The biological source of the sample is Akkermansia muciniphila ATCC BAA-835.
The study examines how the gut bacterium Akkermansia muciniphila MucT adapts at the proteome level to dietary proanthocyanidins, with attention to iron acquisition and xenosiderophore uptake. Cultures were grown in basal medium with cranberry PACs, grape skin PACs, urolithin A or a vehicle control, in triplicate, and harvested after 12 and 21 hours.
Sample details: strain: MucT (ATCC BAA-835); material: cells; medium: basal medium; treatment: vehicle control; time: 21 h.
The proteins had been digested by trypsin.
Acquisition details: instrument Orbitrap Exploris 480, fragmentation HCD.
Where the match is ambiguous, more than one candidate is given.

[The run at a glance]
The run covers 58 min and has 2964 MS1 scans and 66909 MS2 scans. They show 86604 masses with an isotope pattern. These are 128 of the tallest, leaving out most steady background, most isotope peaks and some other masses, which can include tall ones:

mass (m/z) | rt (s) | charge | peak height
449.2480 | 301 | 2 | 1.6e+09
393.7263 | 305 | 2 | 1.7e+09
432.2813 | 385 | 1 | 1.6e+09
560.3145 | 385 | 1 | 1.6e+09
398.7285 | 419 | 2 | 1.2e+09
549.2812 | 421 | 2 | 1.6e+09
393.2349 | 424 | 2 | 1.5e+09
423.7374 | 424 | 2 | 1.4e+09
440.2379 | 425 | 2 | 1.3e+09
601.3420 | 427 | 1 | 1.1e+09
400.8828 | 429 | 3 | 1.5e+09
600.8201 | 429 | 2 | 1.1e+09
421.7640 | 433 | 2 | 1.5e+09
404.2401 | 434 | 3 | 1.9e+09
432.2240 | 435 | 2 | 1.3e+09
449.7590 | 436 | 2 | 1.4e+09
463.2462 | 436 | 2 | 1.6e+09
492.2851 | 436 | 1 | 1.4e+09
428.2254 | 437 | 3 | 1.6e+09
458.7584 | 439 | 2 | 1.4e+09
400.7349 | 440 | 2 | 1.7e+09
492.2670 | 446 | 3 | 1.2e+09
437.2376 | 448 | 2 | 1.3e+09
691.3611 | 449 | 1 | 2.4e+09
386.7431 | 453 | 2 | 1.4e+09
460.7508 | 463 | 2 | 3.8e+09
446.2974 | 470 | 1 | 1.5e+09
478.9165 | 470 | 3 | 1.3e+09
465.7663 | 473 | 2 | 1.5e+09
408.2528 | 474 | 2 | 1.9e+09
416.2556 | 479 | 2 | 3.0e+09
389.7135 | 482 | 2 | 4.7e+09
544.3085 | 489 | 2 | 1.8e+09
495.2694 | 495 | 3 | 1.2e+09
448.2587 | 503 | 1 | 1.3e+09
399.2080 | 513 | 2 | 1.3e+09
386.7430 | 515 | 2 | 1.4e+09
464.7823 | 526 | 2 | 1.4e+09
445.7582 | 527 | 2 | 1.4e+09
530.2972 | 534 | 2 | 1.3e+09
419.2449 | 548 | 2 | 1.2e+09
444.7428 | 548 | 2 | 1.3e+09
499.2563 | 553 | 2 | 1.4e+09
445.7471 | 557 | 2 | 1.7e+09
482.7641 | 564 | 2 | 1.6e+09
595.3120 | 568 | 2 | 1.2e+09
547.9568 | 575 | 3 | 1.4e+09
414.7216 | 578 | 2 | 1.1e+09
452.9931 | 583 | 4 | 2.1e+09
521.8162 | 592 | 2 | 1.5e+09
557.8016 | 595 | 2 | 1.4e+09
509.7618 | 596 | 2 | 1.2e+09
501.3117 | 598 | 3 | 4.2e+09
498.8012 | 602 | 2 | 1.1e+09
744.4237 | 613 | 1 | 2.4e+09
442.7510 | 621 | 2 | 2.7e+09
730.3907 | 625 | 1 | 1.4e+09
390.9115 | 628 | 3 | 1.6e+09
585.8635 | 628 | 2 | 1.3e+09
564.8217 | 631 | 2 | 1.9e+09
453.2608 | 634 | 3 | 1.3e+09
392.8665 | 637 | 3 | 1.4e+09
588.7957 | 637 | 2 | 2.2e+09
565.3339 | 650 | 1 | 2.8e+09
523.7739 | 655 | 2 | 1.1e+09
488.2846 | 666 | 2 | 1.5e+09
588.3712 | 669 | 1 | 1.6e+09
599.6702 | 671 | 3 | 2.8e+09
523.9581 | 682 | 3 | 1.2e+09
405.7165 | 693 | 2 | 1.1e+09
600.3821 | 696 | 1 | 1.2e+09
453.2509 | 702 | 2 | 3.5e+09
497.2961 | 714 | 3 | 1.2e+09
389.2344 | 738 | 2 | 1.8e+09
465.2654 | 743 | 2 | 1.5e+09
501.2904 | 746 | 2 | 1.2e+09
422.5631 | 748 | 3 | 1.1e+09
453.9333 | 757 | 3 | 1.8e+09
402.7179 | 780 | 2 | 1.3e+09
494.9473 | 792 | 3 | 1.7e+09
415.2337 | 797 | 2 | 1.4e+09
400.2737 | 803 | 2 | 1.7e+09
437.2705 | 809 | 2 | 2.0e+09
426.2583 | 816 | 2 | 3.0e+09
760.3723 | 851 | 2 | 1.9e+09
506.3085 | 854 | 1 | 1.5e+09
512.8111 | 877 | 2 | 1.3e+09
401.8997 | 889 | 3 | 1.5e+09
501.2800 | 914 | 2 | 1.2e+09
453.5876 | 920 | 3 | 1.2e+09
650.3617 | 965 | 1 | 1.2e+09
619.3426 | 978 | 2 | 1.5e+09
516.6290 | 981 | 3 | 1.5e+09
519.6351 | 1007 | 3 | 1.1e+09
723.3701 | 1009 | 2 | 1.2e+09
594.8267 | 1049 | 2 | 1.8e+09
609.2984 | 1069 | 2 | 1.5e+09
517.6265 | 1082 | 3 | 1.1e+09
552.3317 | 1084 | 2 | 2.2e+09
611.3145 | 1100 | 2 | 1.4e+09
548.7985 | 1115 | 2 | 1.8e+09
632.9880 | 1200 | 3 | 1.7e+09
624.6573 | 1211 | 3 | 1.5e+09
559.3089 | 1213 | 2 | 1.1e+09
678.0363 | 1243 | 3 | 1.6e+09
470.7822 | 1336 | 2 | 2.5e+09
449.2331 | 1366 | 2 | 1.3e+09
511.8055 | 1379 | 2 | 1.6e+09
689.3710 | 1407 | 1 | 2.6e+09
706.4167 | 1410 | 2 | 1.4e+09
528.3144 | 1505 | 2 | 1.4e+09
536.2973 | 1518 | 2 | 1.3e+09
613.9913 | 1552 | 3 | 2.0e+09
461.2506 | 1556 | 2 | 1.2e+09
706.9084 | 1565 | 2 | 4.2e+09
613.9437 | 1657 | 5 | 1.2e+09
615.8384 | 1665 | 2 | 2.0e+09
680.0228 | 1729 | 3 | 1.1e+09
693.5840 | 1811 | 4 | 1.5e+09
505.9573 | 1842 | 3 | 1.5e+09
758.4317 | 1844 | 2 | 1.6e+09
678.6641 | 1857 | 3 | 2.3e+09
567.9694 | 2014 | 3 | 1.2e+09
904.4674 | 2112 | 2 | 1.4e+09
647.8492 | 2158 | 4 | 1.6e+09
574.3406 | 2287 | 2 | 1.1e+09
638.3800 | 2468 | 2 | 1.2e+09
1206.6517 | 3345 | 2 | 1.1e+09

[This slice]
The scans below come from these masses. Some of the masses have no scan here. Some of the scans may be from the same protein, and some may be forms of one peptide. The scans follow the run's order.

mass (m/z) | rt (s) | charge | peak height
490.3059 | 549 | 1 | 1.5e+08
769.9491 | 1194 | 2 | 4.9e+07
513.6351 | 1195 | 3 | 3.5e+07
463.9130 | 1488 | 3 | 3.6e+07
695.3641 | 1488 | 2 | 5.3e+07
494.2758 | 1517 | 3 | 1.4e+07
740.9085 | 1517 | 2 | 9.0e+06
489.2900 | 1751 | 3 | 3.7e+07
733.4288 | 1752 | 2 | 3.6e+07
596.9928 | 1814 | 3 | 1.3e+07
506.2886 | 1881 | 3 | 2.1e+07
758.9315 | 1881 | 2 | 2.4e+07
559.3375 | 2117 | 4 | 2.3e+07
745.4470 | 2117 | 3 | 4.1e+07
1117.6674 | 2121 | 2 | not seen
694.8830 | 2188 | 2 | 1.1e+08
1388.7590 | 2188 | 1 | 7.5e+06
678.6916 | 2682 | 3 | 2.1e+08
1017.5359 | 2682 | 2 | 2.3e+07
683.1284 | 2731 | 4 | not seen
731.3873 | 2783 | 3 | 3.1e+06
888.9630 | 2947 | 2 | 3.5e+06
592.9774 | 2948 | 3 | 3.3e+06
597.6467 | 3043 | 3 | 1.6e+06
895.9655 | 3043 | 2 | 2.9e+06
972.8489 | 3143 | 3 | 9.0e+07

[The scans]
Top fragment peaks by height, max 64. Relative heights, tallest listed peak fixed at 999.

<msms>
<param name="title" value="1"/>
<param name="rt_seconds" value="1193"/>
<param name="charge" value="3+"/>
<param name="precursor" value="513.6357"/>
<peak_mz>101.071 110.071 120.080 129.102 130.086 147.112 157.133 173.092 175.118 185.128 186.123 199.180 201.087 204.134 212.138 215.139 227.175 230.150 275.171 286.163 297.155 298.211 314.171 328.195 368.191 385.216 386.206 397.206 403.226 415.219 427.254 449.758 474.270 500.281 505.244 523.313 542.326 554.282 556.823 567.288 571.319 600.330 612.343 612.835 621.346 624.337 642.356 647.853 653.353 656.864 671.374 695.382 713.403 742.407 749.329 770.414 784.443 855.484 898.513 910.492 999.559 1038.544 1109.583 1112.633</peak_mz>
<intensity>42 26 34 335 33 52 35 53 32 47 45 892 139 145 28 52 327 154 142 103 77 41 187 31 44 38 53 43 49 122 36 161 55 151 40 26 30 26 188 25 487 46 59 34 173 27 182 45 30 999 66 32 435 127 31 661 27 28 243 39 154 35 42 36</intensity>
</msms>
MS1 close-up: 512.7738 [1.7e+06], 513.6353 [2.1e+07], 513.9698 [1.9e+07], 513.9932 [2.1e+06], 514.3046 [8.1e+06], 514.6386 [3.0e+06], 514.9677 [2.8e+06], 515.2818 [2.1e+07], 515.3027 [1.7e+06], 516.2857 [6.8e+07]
Shortlist: {"LLAELTKGAAPAQAGK": "99%"}
From: Sel1 domain protein repeat-containing protein (Amuc_2163, B2UPU2)
Identified fragments:
101.071 imm Q
129.102 y1-H2O
130.086 y1-NH3
147.112 y1
157.133 int(LA-CO)
173.092 int(AE-CO)
185.128 int(LA)
186.123 y2-H2O
199.180 a2
201.087 int(AE)
204.134 y2
212.138 int(TK-H2O)
215.139 int(LT)
227.175 b2
230.150 int(TK)
275.171 y3
286.163 y6++
297.155 int(PAQ)
298.211 b3
314.171 int(LAE)
328.195 int(KGAA)
368.191 int(APAQ)
385.216 y4-H2O
386.206 y4-NH3
403.226 y4
415.219 int(AELT)
427.254 b4
449.758 y10++
474.270 y5
500.281 y11++
556.823 y12++
571.319 y6
612.343 y13-H2O++
612.835 y13-NH3++
621.346 y13++
642.356 y7
647.853 y14-H2O++
656.864 y14++
770.414 y9
898.513 y10
999.559 y11
1112.633 y12

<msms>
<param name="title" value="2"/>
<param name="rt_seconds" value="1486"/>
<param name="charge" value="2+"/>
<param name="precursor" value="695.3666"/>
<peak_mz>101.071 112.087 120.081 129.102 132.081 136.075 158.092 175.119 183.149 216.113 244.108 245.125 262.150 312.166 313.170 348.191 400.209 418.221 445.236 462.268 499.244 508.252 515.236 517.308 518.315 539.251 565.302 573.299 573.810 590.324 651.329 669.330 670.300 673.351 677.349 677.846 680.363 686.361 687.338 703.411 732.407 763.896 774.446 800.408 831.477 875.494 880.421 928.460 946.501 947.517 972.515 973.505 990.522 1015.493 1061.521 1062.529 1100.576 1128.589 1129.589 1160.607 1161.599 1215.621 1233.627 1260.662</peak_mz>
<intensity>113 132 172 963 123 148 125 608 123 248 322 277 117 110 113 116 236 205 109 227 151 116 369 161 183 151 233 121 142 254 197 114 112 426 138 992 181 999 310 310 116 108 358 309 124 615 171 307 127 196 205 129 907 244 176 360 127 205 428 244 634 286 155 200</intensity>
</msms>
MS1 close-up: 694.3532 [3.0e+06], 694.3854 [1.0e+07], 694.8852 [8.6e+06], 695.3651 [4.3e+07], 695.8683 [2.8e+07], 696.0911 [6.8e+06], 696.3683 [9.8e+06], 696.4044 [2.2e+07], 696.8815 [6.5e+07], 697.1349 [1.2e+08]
Shortlist: {"GWRDTAIQSLSR": "99%"}
From: Sel1 domain protein repeat-containing protein (Amuc_2163, B2UPU2)
Identified fragments:
101.071 imm Q
112.087 imm R-NH3
158.092 y1-NH3
175.119 y1
216.113 a2
244.108 b2
245.125 y2-NH3
262.150 y2
400.209 b3
445.236 y4-NH3
462.268 y4
499.244 b9-H2O++
508.252 b9++
515.236 b4
565.302 y10-NH3++
573.299 y5-NH3
573.810 y10++
590.324 y5
670.300 b6-NH3
686.361 precursor-H2O++
703.411 y6
774.446 y7
800.408 b7
875.494 y8
928.460 b8
972.515 y9-H2O
973.505 y9-NH3
990.522 y9
1015.493 b9
1128.589 b10
1129.589 y10-NH3
1215.621 b11

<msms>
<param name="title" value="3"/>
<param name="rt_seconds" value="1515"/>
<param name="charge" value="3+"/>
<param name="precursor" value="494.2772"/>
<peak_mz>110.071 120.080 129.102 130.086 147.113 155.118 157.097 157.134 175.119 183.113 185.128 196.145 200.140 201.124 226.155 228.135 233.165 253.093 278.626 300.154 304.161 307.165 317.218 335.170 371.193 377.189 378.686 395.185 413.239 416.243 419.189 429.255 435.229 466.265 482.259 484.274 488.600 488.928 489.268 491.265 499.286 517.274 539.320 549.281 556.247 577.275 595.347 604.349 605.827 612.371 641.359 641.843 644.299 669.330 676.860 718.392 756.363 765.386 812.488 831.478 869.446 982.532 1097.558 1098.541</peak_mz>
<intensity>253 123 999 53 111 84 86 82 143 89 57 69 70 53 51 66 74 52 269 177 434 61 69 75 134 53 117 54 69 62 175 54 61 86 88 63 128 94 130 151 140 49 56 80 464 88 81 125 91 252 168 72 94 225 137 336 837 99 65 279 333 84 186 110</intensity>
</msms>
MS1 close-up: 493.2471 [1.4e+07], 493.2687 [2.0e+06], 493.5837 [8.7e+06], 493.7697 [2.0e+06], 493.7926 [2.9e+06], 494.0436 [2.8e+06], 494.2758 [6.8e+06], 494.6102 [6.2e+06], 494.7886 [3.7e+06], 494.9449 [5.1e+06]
Shortlist: {"KAALDLLSLHDER": "99%"}
From: Sel1 domain protein repeat-containing protein (Amuc_2163, B2UPU2)
Identified fragments:
110.071 imm H
157.134 int(AL-CO)
175.119 y1
183.113 b2-NH3
185.128 int(AL)
200.140 b2
201.124 int(LS)
253.093 int(HD)
278.626 y4++
300.154 int(ALD)
304.161 y2
335.170 y5++
371.193 int(AALD)
378.686 y6++
413.239 int(ALDL)
419.189 y3
435.229 y7++
482.259 b5-NH3
488.600 precursor-NH3+++
499.286 b5
549.281 y9++
556.247 y4
595.347 b6-NH3
605.827 y10++
612.371 b6
669.330 y5
676.860 y12++
756.363 y6
812.488 b8
869.446 y7
982.532 y8
1097.558 y9

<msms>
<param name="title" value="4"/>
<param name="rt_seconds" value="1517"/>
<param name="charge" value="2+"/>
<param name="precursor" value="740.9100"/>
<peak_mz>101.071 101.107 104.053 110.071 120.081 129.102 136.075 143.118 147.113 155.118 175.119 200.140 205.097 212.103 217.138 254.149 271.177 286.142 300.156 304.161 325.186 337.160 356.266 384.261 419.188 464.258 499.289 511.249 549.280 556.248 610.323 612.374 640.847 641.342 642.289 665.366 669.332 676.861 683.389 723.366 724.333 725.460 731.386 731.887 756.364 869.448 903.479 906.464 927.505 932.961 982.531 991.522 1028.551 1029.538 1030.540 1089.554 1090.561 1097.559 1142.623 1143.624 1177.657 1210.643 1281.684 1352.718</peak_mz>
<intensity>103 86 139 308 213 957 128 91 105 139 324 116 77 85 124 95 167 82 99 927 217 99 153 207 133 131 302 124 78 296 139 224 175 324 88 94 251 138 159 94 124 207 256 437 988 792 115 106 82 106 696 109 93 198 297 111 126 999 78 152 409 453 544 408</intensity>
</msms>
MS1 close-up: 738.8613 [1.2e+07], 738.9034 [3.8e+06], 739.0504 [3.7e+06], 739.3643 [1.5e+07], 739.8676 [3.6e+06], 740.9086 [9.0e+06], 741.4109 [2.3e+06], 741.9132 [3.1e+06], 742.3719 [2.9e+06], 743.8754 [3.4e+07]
Same neutral mass as scan 3, at another charge and at about the same time. Recurring here: scan 3's y4, y5, y6, y7, y8, y9, y9++ and y12++.
Shortlist: {"KAALDLLSLHDER": "99%"}
From: Sel1 domain protein repeat-containing protein (Amuc_2163, B2UPU2)
Identified fragments:
101.107 a1
110.071 imm H
175.119 y1
200.140 b2
254.149 b3-NH3
271.177 b3
300.156 int(ALD)
304.161 y2
356.266 a4
384.261 b4
419.188 y3
499.289 b5
549.280 y9++
556.248 y4
612.374 b6
641.342 y11++
669.332 y5
676.861 y12++
725.460 b7
756.364 y6
869.448 y7
982.531 y8
1097.559 y9
1177.657 b11
1210.643 y10
1281.684 y11
1352.718 y12

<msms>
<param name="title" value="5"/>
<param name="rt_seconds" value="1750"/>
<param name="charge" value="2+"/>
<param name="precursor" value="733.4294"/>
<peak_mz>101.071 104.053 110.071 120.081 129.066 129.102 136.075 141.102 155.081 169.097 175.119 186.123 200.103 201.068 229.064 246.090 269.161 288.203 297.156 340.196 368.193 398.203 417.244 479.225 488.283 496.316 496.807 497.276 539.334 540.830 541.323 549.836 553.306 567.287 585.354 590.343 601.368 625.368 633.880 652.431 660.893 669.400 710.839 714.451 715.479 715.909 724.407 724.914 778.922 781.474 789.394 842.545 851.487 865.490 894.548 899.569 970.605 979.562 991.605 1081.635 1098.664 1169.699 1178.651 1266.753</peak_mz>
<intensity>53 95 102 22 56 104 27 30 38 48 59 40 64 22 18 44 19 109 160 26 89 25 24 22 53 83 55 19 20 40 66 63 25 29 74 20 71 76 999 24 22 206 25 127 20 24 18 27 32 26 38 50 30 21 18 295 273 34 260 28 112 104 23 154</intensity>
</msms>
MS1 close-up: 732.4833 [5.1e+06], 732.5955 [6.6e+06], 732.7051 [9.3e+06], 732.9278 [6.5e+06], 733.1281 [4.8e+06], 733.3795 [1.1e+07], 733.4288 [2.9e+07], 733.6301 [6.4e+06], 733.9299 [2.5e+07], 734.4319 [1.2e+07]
Shortlist: {"GAAPAQAGKLLAELR": "99%"}
From: Sel1 domain protein repeat-containing protein (Amuc_2163, B2UPU2)
Identified fragments:
101.071 a2
129.066 b2
141.102 int(AP-CO)
169.097 int(AP)
175.119 y1
186.123 int(GK)
200.103 b3
269.161 a4
288.203 y2
297.156 b4
340.196 a5
368.193 b5
417.244 y3
479.225 b6-NH3
488.283 y4
540.830 y10-H2O++
541.323 y10-NH3++
549.836 y10++
553.306 int(PAQAGK)
567.287 b7
585.354 y11++
601.368 y5
625.368 y12-NH3++
633.880 y12++
669.400 y13++
714.451 y6
724.914 precursor-NH3++
842.545 y7
865.490 b10
899.569 y8
970.605 y9
1081.635 y10-NH3
1098.664 y10
1169.699 y11
1178.651 b13
1266.753 y12

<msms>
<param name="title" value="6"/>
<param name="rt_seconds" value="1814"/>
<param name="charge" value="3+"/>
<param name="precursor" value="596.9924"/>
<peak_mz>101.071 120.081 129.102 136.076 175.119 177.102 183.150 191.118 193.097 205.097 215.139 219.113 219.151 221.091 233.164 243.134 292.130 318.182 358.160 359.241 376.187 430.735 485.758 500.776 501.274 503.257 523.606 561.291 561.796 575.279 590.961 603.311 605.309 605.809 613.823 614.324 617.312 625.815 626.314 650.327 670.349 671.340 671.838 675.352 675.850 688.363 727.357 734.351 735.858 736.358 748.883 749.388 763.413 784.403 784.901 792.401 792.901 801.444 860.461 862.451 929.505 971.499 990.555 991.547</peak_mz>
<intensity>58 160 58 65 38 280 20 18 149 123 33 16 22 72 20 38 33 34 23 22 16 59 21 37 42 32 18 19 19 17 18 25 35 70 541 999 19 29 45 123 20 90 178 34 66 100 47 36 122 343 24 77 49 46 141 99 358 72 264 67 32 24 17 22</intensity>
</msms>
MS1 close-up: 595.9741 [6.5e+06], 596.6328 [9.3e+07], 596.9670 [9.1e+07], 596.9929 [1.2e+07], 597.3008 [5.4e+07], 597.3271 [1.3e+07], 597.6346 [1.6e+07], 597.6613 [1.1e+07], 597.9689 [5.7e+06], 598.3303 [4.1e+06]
Shortlist: {"TGGGKSSLLQPLFEQAR": "99%"}
From: Sel1 domain protein repeat-containing protein (Amuc_2163, B2UPU2)
Identified fragments:
101.071 imm Q
120.081 imm F
175.119 y1
430.735 y7++
485.758 y8-H2O++
503.257 y4
575.279 b7
650.327 y5
670.349 b8-H2O
671.340 b8-NH3
688.363 b8
763.413 y6
801.444 b9
860.461 y7
929.505 b10
971.499 y8-NH3
Likely co-fragmented peptide: GYAFVEMKKMEDAIR, 3+, precursor 596.63. Ions: b2 221.091, b3 292.130, y3 359.241, y5 603.311, y6 734.351, y7 862.451

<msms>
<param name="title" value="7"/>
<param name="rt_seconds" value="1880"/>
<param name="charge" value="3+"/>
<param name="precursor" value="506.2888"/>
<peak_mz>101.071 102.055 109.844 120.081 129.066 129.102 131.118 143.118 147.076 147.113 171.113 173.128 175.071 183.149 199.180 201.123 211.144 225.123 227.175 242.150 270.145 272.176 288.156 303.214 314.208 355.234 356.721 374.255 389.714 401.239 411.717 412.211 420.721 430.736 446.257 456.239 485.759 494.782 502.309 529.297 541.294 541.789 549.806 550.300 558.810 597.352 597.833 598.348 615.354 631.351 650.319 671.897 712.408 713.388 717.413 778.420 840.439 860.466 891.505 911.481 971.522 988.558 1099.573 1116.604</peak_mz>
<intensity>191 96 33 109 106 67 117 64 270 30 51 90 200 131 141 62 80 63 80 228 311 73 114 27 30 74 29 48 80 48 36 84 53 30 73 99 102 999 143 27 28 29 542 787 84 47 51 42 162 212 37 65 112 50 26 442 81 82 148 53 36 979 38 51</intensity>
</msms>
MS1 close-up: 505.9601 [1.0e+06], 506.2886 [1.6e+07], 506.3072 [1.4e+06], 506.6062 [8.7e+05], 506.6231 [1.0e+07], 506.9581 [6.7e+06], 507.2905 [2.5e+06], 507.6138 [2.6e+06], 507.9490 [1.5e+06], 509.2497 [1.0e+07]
Shortlist: {"SSLLQPLFEQARK": "99%"}
From: Sel1 domain protein repeat-containing protein (Amuc_2163, B2UPU2)
Identified fragments:
101.071 imm Q
102.055 imm E
120.081 imm F
129.102 y1-H2O
147.076 a2
147.113 y1
173.128 int(SL-CO)
175.071 b2
183.149 int(PL-CO)
199.180 int(LL-CO)
201.123 int(SL)
211.144 int(PL)
227.175 int(LL)
242.150 int(LQ)
270.145 b3-H2O
288.156 b3
303.214 y2
314.208 int(SLL)
355.234 int(LLQ)
374.255 y3
389.714 y6++
401.239 b4
446.257 y7++
494.782 y8++
502.309 y4
529.297 b5
549.806 y9-H2O++
550.300 y9-NH3++
558.810 y9++
615.354 y10++
631.351 y5
671.897 y11++
778.420 y6
891.505 y7
971.522 y8-NH3
988.558 y8

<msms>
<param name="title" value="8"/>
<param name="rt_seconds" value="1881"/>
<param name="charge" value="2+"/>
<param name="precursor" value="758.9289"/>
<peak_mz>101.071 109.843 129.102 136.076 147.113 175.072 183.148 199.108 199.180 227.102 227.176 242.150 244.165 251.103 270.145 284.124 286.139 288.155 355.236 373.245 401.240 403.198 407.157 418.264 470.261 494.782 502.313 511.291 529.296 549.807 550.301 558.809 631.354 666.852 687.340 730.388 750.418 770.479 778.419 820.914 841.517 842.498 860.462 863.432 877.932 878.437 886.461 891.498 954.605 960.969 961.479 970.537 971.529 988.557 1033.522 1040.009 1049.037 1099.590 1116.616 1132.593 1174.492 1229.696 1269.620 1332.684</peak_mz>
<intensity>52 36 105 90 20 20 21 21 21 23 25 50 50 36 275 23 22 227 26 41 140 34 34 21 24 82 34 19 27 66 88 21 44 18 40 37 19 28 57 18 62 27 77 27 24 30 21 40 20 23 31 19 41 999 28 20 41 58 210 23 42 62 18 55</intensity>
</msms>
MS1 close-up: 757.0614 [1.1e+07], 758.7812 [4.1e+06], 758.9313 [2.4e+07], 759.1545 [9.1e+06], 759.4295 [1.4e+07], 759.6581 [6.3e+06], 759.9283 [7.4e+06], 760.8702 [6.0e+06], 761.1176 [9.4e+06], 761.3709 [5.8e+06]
The same neutral mass as scan 7, at another charge and at about the same time. Recurring here: scan 7's y1, y4, y5, y6, y7, y8, y8++ and y9++.
Shortlist: {"SSLLQPLFEQARK": "99%"}
From: Sel1 domain protein repeat-containing protein (Amuc_2163, B2UPU2)
Identified fragments:
101.071 imm Q
129.102 y1-H2O
147.113 y1
175.072 b2
199.180 int(LL-CO)
227.176 int(LL)
242.150 int(LQ)
270.145 b3-H2O
288.155 b3
355.236 int(LLQ)
373.245 a4
401.240 b4
494.782 y8++
502.313 y4
511.291 b5-H2O
529.296 b5
549.807 y9-H2O++
550.301 y9-NH3++
558.809 y9++
631.354 y5
750.418 precursor-NH3++
778.419 y6
891.498 y7
970.537 y8-H2O
971.529 y8-NH3
988.557 y8
1099.590 y9-NH3
1116.616 y9
1229.696 y10
Likely co-fragmented peptide: KIVLASSAAIYGDNPTVPKLETMYPEPK, 4+, precursor 758.91. Ions: y2 244.165, y4 470.261, b8 770.479, b9 841.517, y11 1332.684

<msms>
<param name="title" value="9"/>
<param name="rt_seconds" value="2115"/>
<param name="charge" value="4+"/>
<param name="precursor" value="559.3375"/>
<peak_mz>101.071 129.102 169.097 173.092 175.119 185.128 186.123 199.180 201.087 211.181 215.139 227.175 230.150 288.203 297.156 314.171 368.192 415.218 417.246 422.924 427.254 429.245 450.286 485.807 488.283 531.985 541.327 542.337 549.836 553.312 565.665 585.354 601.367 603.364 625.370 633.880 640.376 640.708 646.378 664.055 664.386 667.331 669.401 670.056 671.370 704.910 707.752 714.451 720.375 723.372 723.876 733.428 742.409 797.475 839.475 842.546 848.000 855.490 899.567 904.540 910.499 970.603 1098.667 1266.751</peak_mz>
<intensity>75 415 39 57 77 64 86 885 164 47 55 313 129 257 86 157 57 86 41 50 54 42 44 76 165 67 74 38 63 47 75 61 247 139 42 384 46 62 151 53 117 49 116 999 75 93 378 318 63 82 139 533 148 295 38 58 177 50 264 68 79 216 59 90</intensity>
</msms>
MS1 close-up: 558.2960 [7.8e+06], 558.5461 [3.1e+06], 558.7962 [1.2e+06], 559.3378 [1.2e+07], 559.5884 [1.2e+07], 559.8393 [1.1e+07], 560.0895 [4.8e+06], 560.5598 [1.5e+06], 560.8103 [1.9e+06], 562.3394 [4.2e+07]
Relative to scan 1, the neutral mass is about 695.44 Da heavier. Shared peaks include scan 1's b2 and b4. Shifted by that mass: that scan's y1 to 842.546 (y7 here), y2 to 899.567 (y8 here), y3 to 970.603 (y9 here), y4 to 1098.667 (y10 here), y6 to 1266.751 (y12 here).
Shortlist: {"LLAELTKGAAPAQAGKLLAELR": "99%"}
From: Sel1 domain protein repeat-containing protein (Amuc_2163, B2UPU2)
Identified fragments:
101.071 imm Q
169.097 int(AP)
173.092 int(AE-CO)
175.119 y1
185.128 int(LA)
186.123 int(KG)
199.180 a2
201.087 int(AE)
215.139 int(LT)
227.175 b2
230.150 int(TK)
288.203 y2
297.156 int(PAQ)
314.171 int(LAE)
368.192 int(APAQ)
415.218 int(AELT)
417.246 y3
422.924 y12+++
427.254 b4
450.286 y8++
485.807 y9++
488.283 y4
531.985 y16+++
541.327 y10-NH3++
549.836 y10++
553.312 int(PAQAGK)
565.665 y17+++
585.354 y11++
601.367 y5
603.364 y18+++
625.370 y12-NH3++
633.880 y12++
646.378 y19+++
669.401 y13++
670.056 y20+++
704.910 y14++
707.752 y21+++
714.451 y6
733.428 y15++
797.475 y16++
842.546 y7
848.000 y17++
899.567 y8
904.540 y18++
970.603 y9
1098.667 y10
1266.751 y12

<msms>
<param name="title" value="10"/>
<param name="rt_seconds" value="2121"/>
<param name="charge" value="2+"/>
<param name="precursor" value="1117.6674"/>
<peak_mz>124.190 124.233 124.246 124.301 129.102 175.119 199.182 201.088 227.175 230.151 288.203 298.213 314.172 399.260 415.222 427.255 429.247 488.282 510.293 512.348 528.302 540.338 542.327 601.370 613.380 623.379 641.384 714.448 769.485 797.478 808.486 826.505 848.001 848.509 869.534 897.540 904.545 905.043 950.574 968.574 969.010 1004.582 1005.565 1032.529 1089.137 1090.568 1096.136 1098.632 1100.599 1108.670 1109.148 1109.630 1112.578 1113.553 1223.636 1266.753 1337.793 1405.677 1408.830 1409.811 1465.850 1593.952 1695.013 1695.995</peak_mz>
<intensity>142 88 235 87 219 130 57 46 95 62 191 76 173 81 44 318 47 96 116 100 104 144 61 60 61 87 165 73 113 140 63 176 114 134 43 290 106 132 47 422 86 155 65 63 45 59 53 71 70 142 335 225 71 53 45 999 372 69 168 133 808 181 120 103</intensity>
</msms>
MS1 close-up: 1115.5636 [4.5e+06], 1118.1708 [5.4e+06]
Same neutral mass as scan 9, at another charge and at about the same time. The peaks in common include scan 9's y2, y4, y5, y6, y12, y16++, y17++ and y18++.
Shortlist: {"LLAELTKGAAPAQAGKLLAELR": "99%"}
From: Sel1 domain protein repeat-containing protein (Amuc_2163, B2UPU2)
Identified fragments:
175.119 y1
199.182 a2
201.088 int(AE)
227.175 b2
230.151 int(TK)
288.203 y2
298.213 b3
314.172 int(LAE)
399.260 a4
415.222 int(AELT)
427.255 b4
488.282 y4
512.348 a5
540.338 b5
601.370 y5
623.379 b6-H2O
641.384 b6
714.448 y6
769.485 b7
797.478 y16++
808.486 b8-H2O
826.505 b8
848.001 y17++
848.509 y17++ isotope
897.540 b9
904.545 y18++
905.043 y18++ isotope
950.574 b10-H2O
968.574 b10
1004.582 y20++
1108.670 precursor-H2O++
1109.148 precursor-NH3++
1266.753 y12
1337.793 y13
1408.830 y14
1465.850 y15
1593.952 y16

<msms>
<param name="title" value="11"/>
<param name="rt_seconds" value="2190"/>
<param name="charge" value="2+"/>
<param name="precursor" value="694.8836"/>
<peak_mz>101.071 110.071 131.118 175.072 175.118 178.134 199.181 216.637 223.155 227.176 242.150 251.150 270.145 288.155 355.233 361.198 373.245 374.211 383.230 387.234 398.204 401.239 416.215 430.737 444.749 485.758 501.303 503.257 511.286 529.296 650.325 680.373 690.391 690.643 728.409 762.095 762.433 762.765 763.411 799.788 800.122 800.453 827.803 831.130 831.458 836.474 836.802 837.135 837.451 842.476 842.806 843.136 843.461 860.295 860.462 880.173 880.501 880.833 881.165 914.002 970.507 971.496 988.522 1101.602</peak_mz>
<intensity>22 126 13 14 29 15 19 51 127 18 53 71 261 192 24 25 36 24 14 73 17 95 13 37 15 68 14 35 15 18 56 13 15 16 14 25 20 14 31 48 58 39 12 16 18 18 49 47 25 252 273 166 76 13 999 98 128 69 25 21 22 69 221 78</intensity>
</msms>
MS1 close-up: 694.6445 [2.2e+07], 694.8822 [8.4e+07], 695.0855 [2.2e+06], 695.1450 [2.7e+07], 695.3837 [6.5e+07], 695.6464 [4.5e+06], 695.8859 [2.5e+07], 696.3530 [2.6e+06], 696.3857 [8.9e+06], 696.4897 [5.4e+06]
Relative to scan 8, the neutral mass is about 128.09 Da lighter. Shared peaks include scan 8's b2, b3, b4 and b5. Shifted by that mass, divided by the ion's charge: scan 8's y5 to 503.257 (y4 here), y6 to 650.325 (y5 here), y7 to 763.411 (y6 here), y8 to 860.462 (y7 here), y8++ to 430.737 (y7++ here).
Shortlist: {"SSLLQPLFEQAR": "99%"}
From: Sel1 domain protein repeat-containing protein (Amuc_2163, B2UPU2)
Identified fragments:
101.071 imm Q
175.072 b2
175.118 y1
199.181 int(LL-CO)
227.176 int(LL)
242.150 int(LQ)
270.145 b3-H2O
288.155 b3
355.233 int(LLQ)
373.245 a4
374.211 y3
383.230 b4-H2O
401.239 b4
430.737 y7++
485.758 y8-H2O++
501.303 a5
503.257 y4
511.286 b5-H2O
529.296 b5
650.325 y5
763.411 y6
860.462 y7
970.507 y8-H2O
971.496 y8-NH3
988.522 y8
1101.602 y9

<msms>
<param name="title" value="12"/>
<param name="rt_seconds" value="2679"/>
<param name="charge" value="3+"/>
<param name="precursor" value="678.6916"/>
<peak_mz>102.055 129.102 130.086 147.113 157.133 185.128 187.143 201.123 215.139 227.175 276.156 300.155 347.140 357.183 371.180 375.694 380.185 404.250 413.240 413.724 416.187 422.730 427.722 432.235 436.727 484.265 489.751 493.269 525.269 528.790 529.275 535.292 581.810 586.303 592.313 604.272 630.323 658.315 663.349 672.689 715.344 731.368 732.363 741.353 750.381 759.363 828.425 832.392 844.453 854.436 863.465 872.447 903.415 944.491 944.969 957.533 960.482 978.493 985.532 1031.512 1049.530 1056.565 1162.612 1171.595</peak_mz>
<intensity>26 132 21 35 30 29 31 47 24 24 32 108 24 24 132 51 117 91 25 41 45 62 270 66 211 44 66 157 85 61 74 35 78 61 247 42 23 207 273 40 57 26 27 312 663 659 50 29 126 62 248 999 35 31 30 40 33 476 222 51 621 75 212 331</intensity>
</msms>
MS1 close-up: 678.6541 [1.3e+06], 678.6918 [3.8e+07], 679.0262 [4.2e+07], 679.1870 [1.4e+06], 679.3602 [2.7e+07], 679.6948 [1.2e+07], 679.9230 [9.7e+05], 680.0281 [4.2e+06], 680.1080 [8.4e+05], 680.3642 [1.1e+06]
Shortlist: {"SRGDLETLLADLSAGMKEK": "99%"}
From: Sel1 domain protein repeat-containing protein (Amuc_2163, B2UPU2)
Identified fragments:
102.055 imm E
129.102 y1-H2O
130.086 y1-NH3
147.113 y1
157.133 int(LA-CO)
185.128 int(LA)
187.143 int(TL-CO)
201.123 int(LS)
215.139 int(TL)
227.175 int(LL)
276.156 y2
300.155 int(LAD)
347.140 int(SAGM)
371.180 b7-H2O++
375.694 y7++
380.185 b7++
404.250 y3
413.240 int(LLAD)
416.187 b4
427.722 b8-H2O++
432.235 y8++
436.727 b8++
484.265 b9-H2O++
489.751 y9++
493.269 b9++
525.269 y10++
528.790 b10++
529.275 b5
535.292 y4
581.810 y11++
586.303 b11++
592.313 y5
630.323 a6
658.315 b6
663.349 y6
672.689 precursor-H2O+++
731.368 a7
741.353 b7-H2O
750.381 y7
759.363 b7
844.453 a8
854.436 b8-H2O
863.465 y8
872.447 b8
957.533 a9
960.482 y9-H2O
978.493 y9
985.532 b9
1031.512 y10-H2O
1049.530 y10
1056.565 b10
1162.612 y11
1171.595 b11

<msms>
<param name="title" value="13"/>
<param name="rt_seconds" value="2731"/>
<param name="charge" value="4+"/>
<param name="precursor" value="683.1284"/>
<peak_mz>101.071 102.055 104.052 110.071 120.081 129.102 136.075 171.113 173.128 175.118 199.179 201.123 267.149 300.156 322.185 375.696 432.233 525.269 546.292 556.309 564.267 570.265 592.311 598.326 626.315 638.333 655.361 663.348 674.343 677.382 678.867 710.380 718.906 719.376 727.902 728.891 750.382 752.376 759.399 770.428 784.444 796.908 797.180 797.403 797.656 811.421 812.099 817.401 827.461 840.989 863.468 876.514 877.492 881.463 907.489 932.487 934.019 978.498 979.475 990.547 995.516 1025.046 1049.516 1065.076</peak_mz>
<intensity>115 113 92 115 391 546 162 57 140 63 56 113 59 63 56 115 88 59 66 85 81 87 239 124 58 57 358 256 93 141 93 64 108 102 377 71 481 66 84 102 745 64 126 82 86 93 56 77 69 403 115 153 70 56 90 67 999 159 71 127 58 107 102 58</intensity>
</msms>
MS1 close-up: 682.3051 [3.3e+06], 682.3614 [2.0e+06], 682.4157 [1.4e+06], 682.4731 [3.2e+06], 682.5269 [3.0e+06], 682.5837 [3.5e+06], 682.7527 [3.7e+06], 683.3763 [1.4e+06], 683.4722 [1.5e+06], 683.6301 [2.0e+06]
Compared with scan 12, the neutral mass is about 695.43 Da heavier. Shared peaks include scan 12's y6, y7, y7++, y8, y8++, y9, y10 and y10++. Shifted by that mass, divided by the ion's charge: that scan's b7++ to 727.902 (b13++ here), b8++ to 784.444 (b14++ here), b9++ to 840.989 (b15++ here), b10++ to 876.514 (b16++ here), b11++ to 934.019 (b17++ here).
Shortlist: {"LLAELRSRGDLETLLADLSAGMKEK": "90%"}
From: Sel1 domain protein repeat-containing protein (Amuc_2163, B2UPU2)
Identified fragments:
102.055 imm E
104.052 imm M
129.102 y1-H2O
173.128 int(LS-CO)
199.179 a2
201.123 int(LS)
300.156 int(LAD)
375.696 y7++
432.233 y8++
525.269 y10++
556.309 b10++
592.311 y5
663.348 y6
677.382 b12++
678.867 precursor-NH3++++
718.906 b13-H2O++
719.376 b13-NH3++
727.902 b13++
750.382 y7
784.444 b14++
811.421 y22+++
840.989 b15++
863.468 y8
876.514 b16++
934.019 b17++
978.498 y9
990.547 b18++
1049.516 y10

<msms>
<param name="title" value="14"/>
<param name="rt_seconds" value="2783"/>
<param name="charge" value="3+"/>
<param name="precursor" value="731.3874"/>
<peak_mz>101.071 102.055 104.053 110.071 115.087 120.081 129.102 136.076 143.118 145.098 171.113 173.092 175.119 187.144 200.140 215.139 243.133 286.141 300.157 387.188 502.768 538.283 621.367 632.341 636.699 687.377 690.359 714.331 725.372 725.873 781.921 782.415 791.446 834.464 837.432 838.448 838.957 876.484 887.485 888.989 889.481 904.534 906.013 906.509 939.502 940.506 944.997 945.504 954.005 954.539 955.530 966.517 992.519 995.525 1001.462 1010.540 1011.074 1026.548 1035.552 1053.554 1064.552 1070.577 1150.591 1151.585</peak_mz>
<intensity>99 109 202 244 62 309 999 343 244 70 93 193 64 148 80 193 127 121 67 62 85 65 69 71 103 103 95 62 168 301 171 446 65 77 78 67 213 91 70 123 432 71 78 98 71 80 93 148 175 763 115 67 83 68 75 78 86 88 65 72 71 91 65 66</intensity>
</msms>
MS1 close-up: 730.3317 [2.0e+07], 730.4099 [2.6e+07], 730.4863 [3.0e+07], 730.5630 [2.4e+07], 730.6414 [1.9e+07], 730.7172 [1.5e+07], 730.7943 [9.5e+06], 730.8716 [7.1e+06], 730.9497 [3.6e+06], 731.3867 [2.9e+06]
Shortlist: {"GDLETLLADLSAGMKEKTGGGK with an M+1 precursor": "90%"}
From: Sel1 domain protein repeat-containing protein (Amuc_2163, B2UPU2)
Identified fragments:
102.055 imm E
104.053 imm M
129.102 y1-H2O
286.141 b3
632.341 y13++
725.372 y15++
725.873 y15++ isotope
781.921 y16++
838.448 y17++
838.957 y17++ isotope
888.989 y18++
944.997 y19-NH3++
945.504 y19-NH3++ isotope
992.519 y10
1150.591 y12
1151.585 y12 isotope

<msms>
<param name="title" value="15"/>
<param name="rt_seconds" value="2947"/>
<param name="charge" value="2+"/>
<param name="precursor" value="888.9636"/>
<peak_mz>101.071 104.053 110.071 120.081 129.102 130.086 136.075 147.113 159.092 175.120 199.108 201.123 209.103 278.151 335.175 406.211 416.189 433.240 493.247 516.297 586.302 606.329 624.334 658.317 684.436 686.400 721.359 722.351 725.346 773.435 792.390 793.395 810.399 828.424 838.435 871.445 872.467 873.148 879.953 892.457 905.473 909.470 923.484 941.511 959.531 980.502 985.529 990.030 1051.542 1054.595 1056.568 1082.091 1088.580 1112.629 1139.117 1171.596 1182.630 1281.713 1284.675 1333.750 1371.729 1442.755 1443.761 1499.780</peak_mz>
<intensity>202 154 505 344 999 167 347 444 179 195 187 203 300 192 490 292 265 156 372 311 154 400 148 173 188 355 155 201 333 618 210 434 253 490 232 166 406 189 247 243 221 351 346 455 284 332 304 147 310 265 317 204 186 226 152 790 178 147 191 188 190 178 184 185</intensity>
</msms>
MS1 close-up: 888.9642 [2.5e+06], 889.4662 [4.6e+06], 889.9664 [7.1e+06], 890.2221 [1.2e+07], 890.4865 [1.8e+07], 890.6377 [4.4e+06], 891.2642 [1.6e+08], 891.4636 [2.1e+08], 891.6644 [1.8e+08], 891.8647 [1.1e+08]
Against scan 12, this peptide measures about 257.14 Da lighter. Shared peaks include scan 12's b4, b6, b9, b10, b11, b11++ and y1. Shifted by that mass: that scan's y4 to 278.151 (y2 here), y5 to 335.175 (y3 here), y6 to 406.211 (y4 here), y7 to 493.247 (y5 here), y8 to 606.329 (y6 here).
Shortlist: {"SRGDLETLLADLSAGMK": "99%"}
From: Sel1 domain protein repeat-containing protein (Amuc_2163, B2UPU2)
Identified fragments:
104.053 imm M
129.102 y1-H2O
130.086 y1-NH3
147.113 y1
278.151 y2
335.175 y3
406.211 y4
416.189 b4
493.247 y5
586.302 b11++
606.329 y6
658.317 b6
721.359 y7
792.390 y8
879.953 precursor-H2O++
905.473 y9
985.529 b9
1056.568 b10
1171.596 b11
1284.675 b12
1371.729 b13
1442.755 b14
1443.761 b14 isotope
1499.780 b15

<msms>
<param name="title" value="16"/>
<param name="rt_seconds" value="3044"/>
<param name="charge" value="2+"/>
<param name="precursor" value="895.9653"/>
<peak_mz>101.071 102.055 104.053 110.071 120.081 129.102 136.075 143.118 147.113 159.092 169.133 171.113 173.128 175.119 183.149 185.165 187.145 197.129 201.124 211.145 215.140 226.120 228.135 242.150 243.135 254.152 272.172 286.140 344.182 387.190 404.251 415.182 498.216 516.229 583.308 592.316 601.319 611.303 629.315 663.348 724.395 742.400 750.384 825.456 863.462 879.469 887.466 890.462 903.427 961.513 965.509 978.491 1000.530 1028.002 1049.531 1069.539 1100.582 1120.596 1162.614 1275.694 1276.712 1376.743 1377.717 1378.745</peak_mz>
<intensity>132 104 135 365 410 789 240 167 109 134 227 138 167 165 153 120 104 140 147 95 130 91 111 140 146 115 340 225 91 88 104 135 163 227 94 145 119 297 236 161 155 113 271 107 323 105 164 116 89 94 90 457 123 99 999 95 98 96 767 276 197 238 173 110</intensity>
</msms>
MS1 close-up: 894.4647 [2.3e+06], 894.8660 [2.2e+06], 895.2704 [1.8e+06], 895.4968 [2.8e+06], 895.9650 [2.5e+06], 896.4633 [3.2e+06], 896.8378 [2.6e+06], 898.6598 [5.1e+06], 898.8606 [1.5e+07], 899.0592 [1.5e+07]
Against scan 12, this peptide measures about 243.14 Da lighter. The peaks in common include scan 12's y3, y5, y6, y7, y8, y9, y10 and y11. Shifted by that mass: that scan's b5 to 286.140 (b3 here), b6 to 415.182 (b4 here), b7 to 516.229 (b5 here), b8 to 629.315 (b6 here), b9 to 742.400 (b7 here).
Shortlist: {"GDLETLLADLSAGMKEK": "99%"}
From: Sel1 domain protein repeat-containing protein (Amuc_2163, B2UPU2)
Identified fragments:
102.055 imm E
104.053 imm M
129.102 y1-H2O
147.113 y1
173.128 int(LS-CO)
187.145 int(TL-CO)
197.129 int(TL-H2O)
201.124 int(LS)
215.140 int(TL)
243.135 int(LE)
286.140 b3
344.182 int(LET)
387.190 a4
404.251 y3
415.182 b4
498.216 b5-H2O
516.229 b5
592.316 y5
601.319 a6
611.303 b6-H2O
629.315 b6
663.348 y6
724.395 b7-H2O
742.400 b7
750.384 y7
863.462 y8
978.491 y9
1049.531 y10
1162.614 y11
1275.694 y12
1376.743 y13

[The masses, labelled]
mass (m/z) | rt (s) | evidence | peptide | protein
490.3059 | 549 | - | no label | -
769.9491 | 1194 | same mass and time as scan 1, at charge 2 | LLAELTKGAAPAQAGK | Sel1 domain protein repeat-containing protein (B2UPU2)
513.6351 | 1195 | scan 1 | LLAELTKGAAPAQAGK | Sel1 domain protein repeat-containing protein (B2UPU2)
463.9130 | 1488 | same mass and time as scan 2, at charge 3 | GWRDTAIQSLSR | Sel1 domain protein repeat-containing protein (B2UPU2)
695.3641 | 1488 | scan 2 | GWRDTAIQSLSR | Sel1 domain protein repeat-containing protein (B2UPU2)
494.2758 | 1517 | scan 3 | KAALDLLSLHDER | Sel1 domain protein repeat-containing protein (B2UPU2)
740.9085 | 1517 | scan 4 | KAALDLLSLHDER | Sel1 domain protein repeat-containing protein (B2UPU2)
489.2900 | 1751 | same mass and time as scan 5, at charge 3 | GAAPAQAGKLLAELR | Sel1 domain protein repeat-containing protein (B2UPU2)
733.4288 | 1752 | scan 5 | GAAPAQAGKLLAELR | Sel1 domain protein repeat-containing protein (B2UPU2)
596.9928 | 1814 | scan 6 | TGGGKSSLLQPLFEQAR | Sel1 domain protein repeat-containing protein (B2UPU2)
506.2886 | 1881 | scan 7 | SSLLQPLFEQARK | Sel1 domain protein repeat-containing protein (B2UPU2)
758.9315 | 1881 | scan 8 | SSLLQPLFEQARK | Sel1 domain protein repeat-containing protein (B2UPU2)
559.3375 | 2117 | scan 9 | LLAELTKGAAPAQAGKLLAELR | Sel1 domain protein repeat-containing protein (B2UPU2)
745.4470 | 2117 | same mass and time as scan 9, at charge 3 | LLAELTKGAAPAQAGKLLAELR | Sel1 domain protein repeat-containing protein (B2UPU2)
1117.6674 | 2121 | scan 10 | LLAELTKGAAPAQAGKLLAELR | Sel1 domain protein repeat-containing protein (B2UPU2)
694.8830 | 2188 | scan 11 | SSLLQPLFEQAR | Sel1 domain protein repeat-containing protein (B2UPU2)
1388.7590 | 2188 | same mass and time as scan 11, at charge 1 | SSLLQPLFEQAR | Sel1 domain protein repeat-containing protein (B2UPU2)
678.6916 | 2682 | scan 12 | SRGDLETLLADLSAGMKEK | Sel1 domain protein repeat-containing protein (B2UPU2)
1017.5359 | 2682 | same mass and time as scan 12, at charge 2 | SRGDLETLLADLSAGMKEK | Sel1 domain protein repeat-containing protein (B2UPU2)
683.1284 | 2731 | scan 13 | LLAELRSRGDLETLLADLSAGMKEK | Sel1 domain protein repeat-containing protein (B2UPU2)
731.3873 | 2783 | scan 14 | GDLETLLADLSAGMKEKTGGGK with an M+1 precursor | Sel1 domain protein repeat-containing protein (B2UPU2)
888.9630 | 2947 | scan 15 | SRGDLETLLADLSAGMK | Sel1 domain protein repeat-containing protein (B2UPU2)
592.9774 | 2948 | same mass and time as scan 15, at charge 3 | SRGDLETLLADLSAGMK | Sel1 domain protein repeat-containing protein (B2UPU2)
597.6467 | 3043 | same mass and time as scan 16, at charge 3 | GDLETLLADLSAGMKEK | Sel1 domain protein repeat-containing protein (B2UPU2)
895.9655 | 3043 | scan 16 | GDLETLLADLSAGMKEK | Sel1 domain protein repeat-containing protein (B2UPU2)
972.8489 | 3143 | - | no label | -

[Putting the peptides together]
- Scans 1, 2, 3, 4, 5, 6, 7, 8, 9, 10, 11, 12, 13, 14, 15 and 16: 13 peptides of Sel1 domain protein repeat-containing protein (Amuc_2163, B2UPU2). These scans cover residues 235-246, 258-316 and 343-355 of its 920 residues.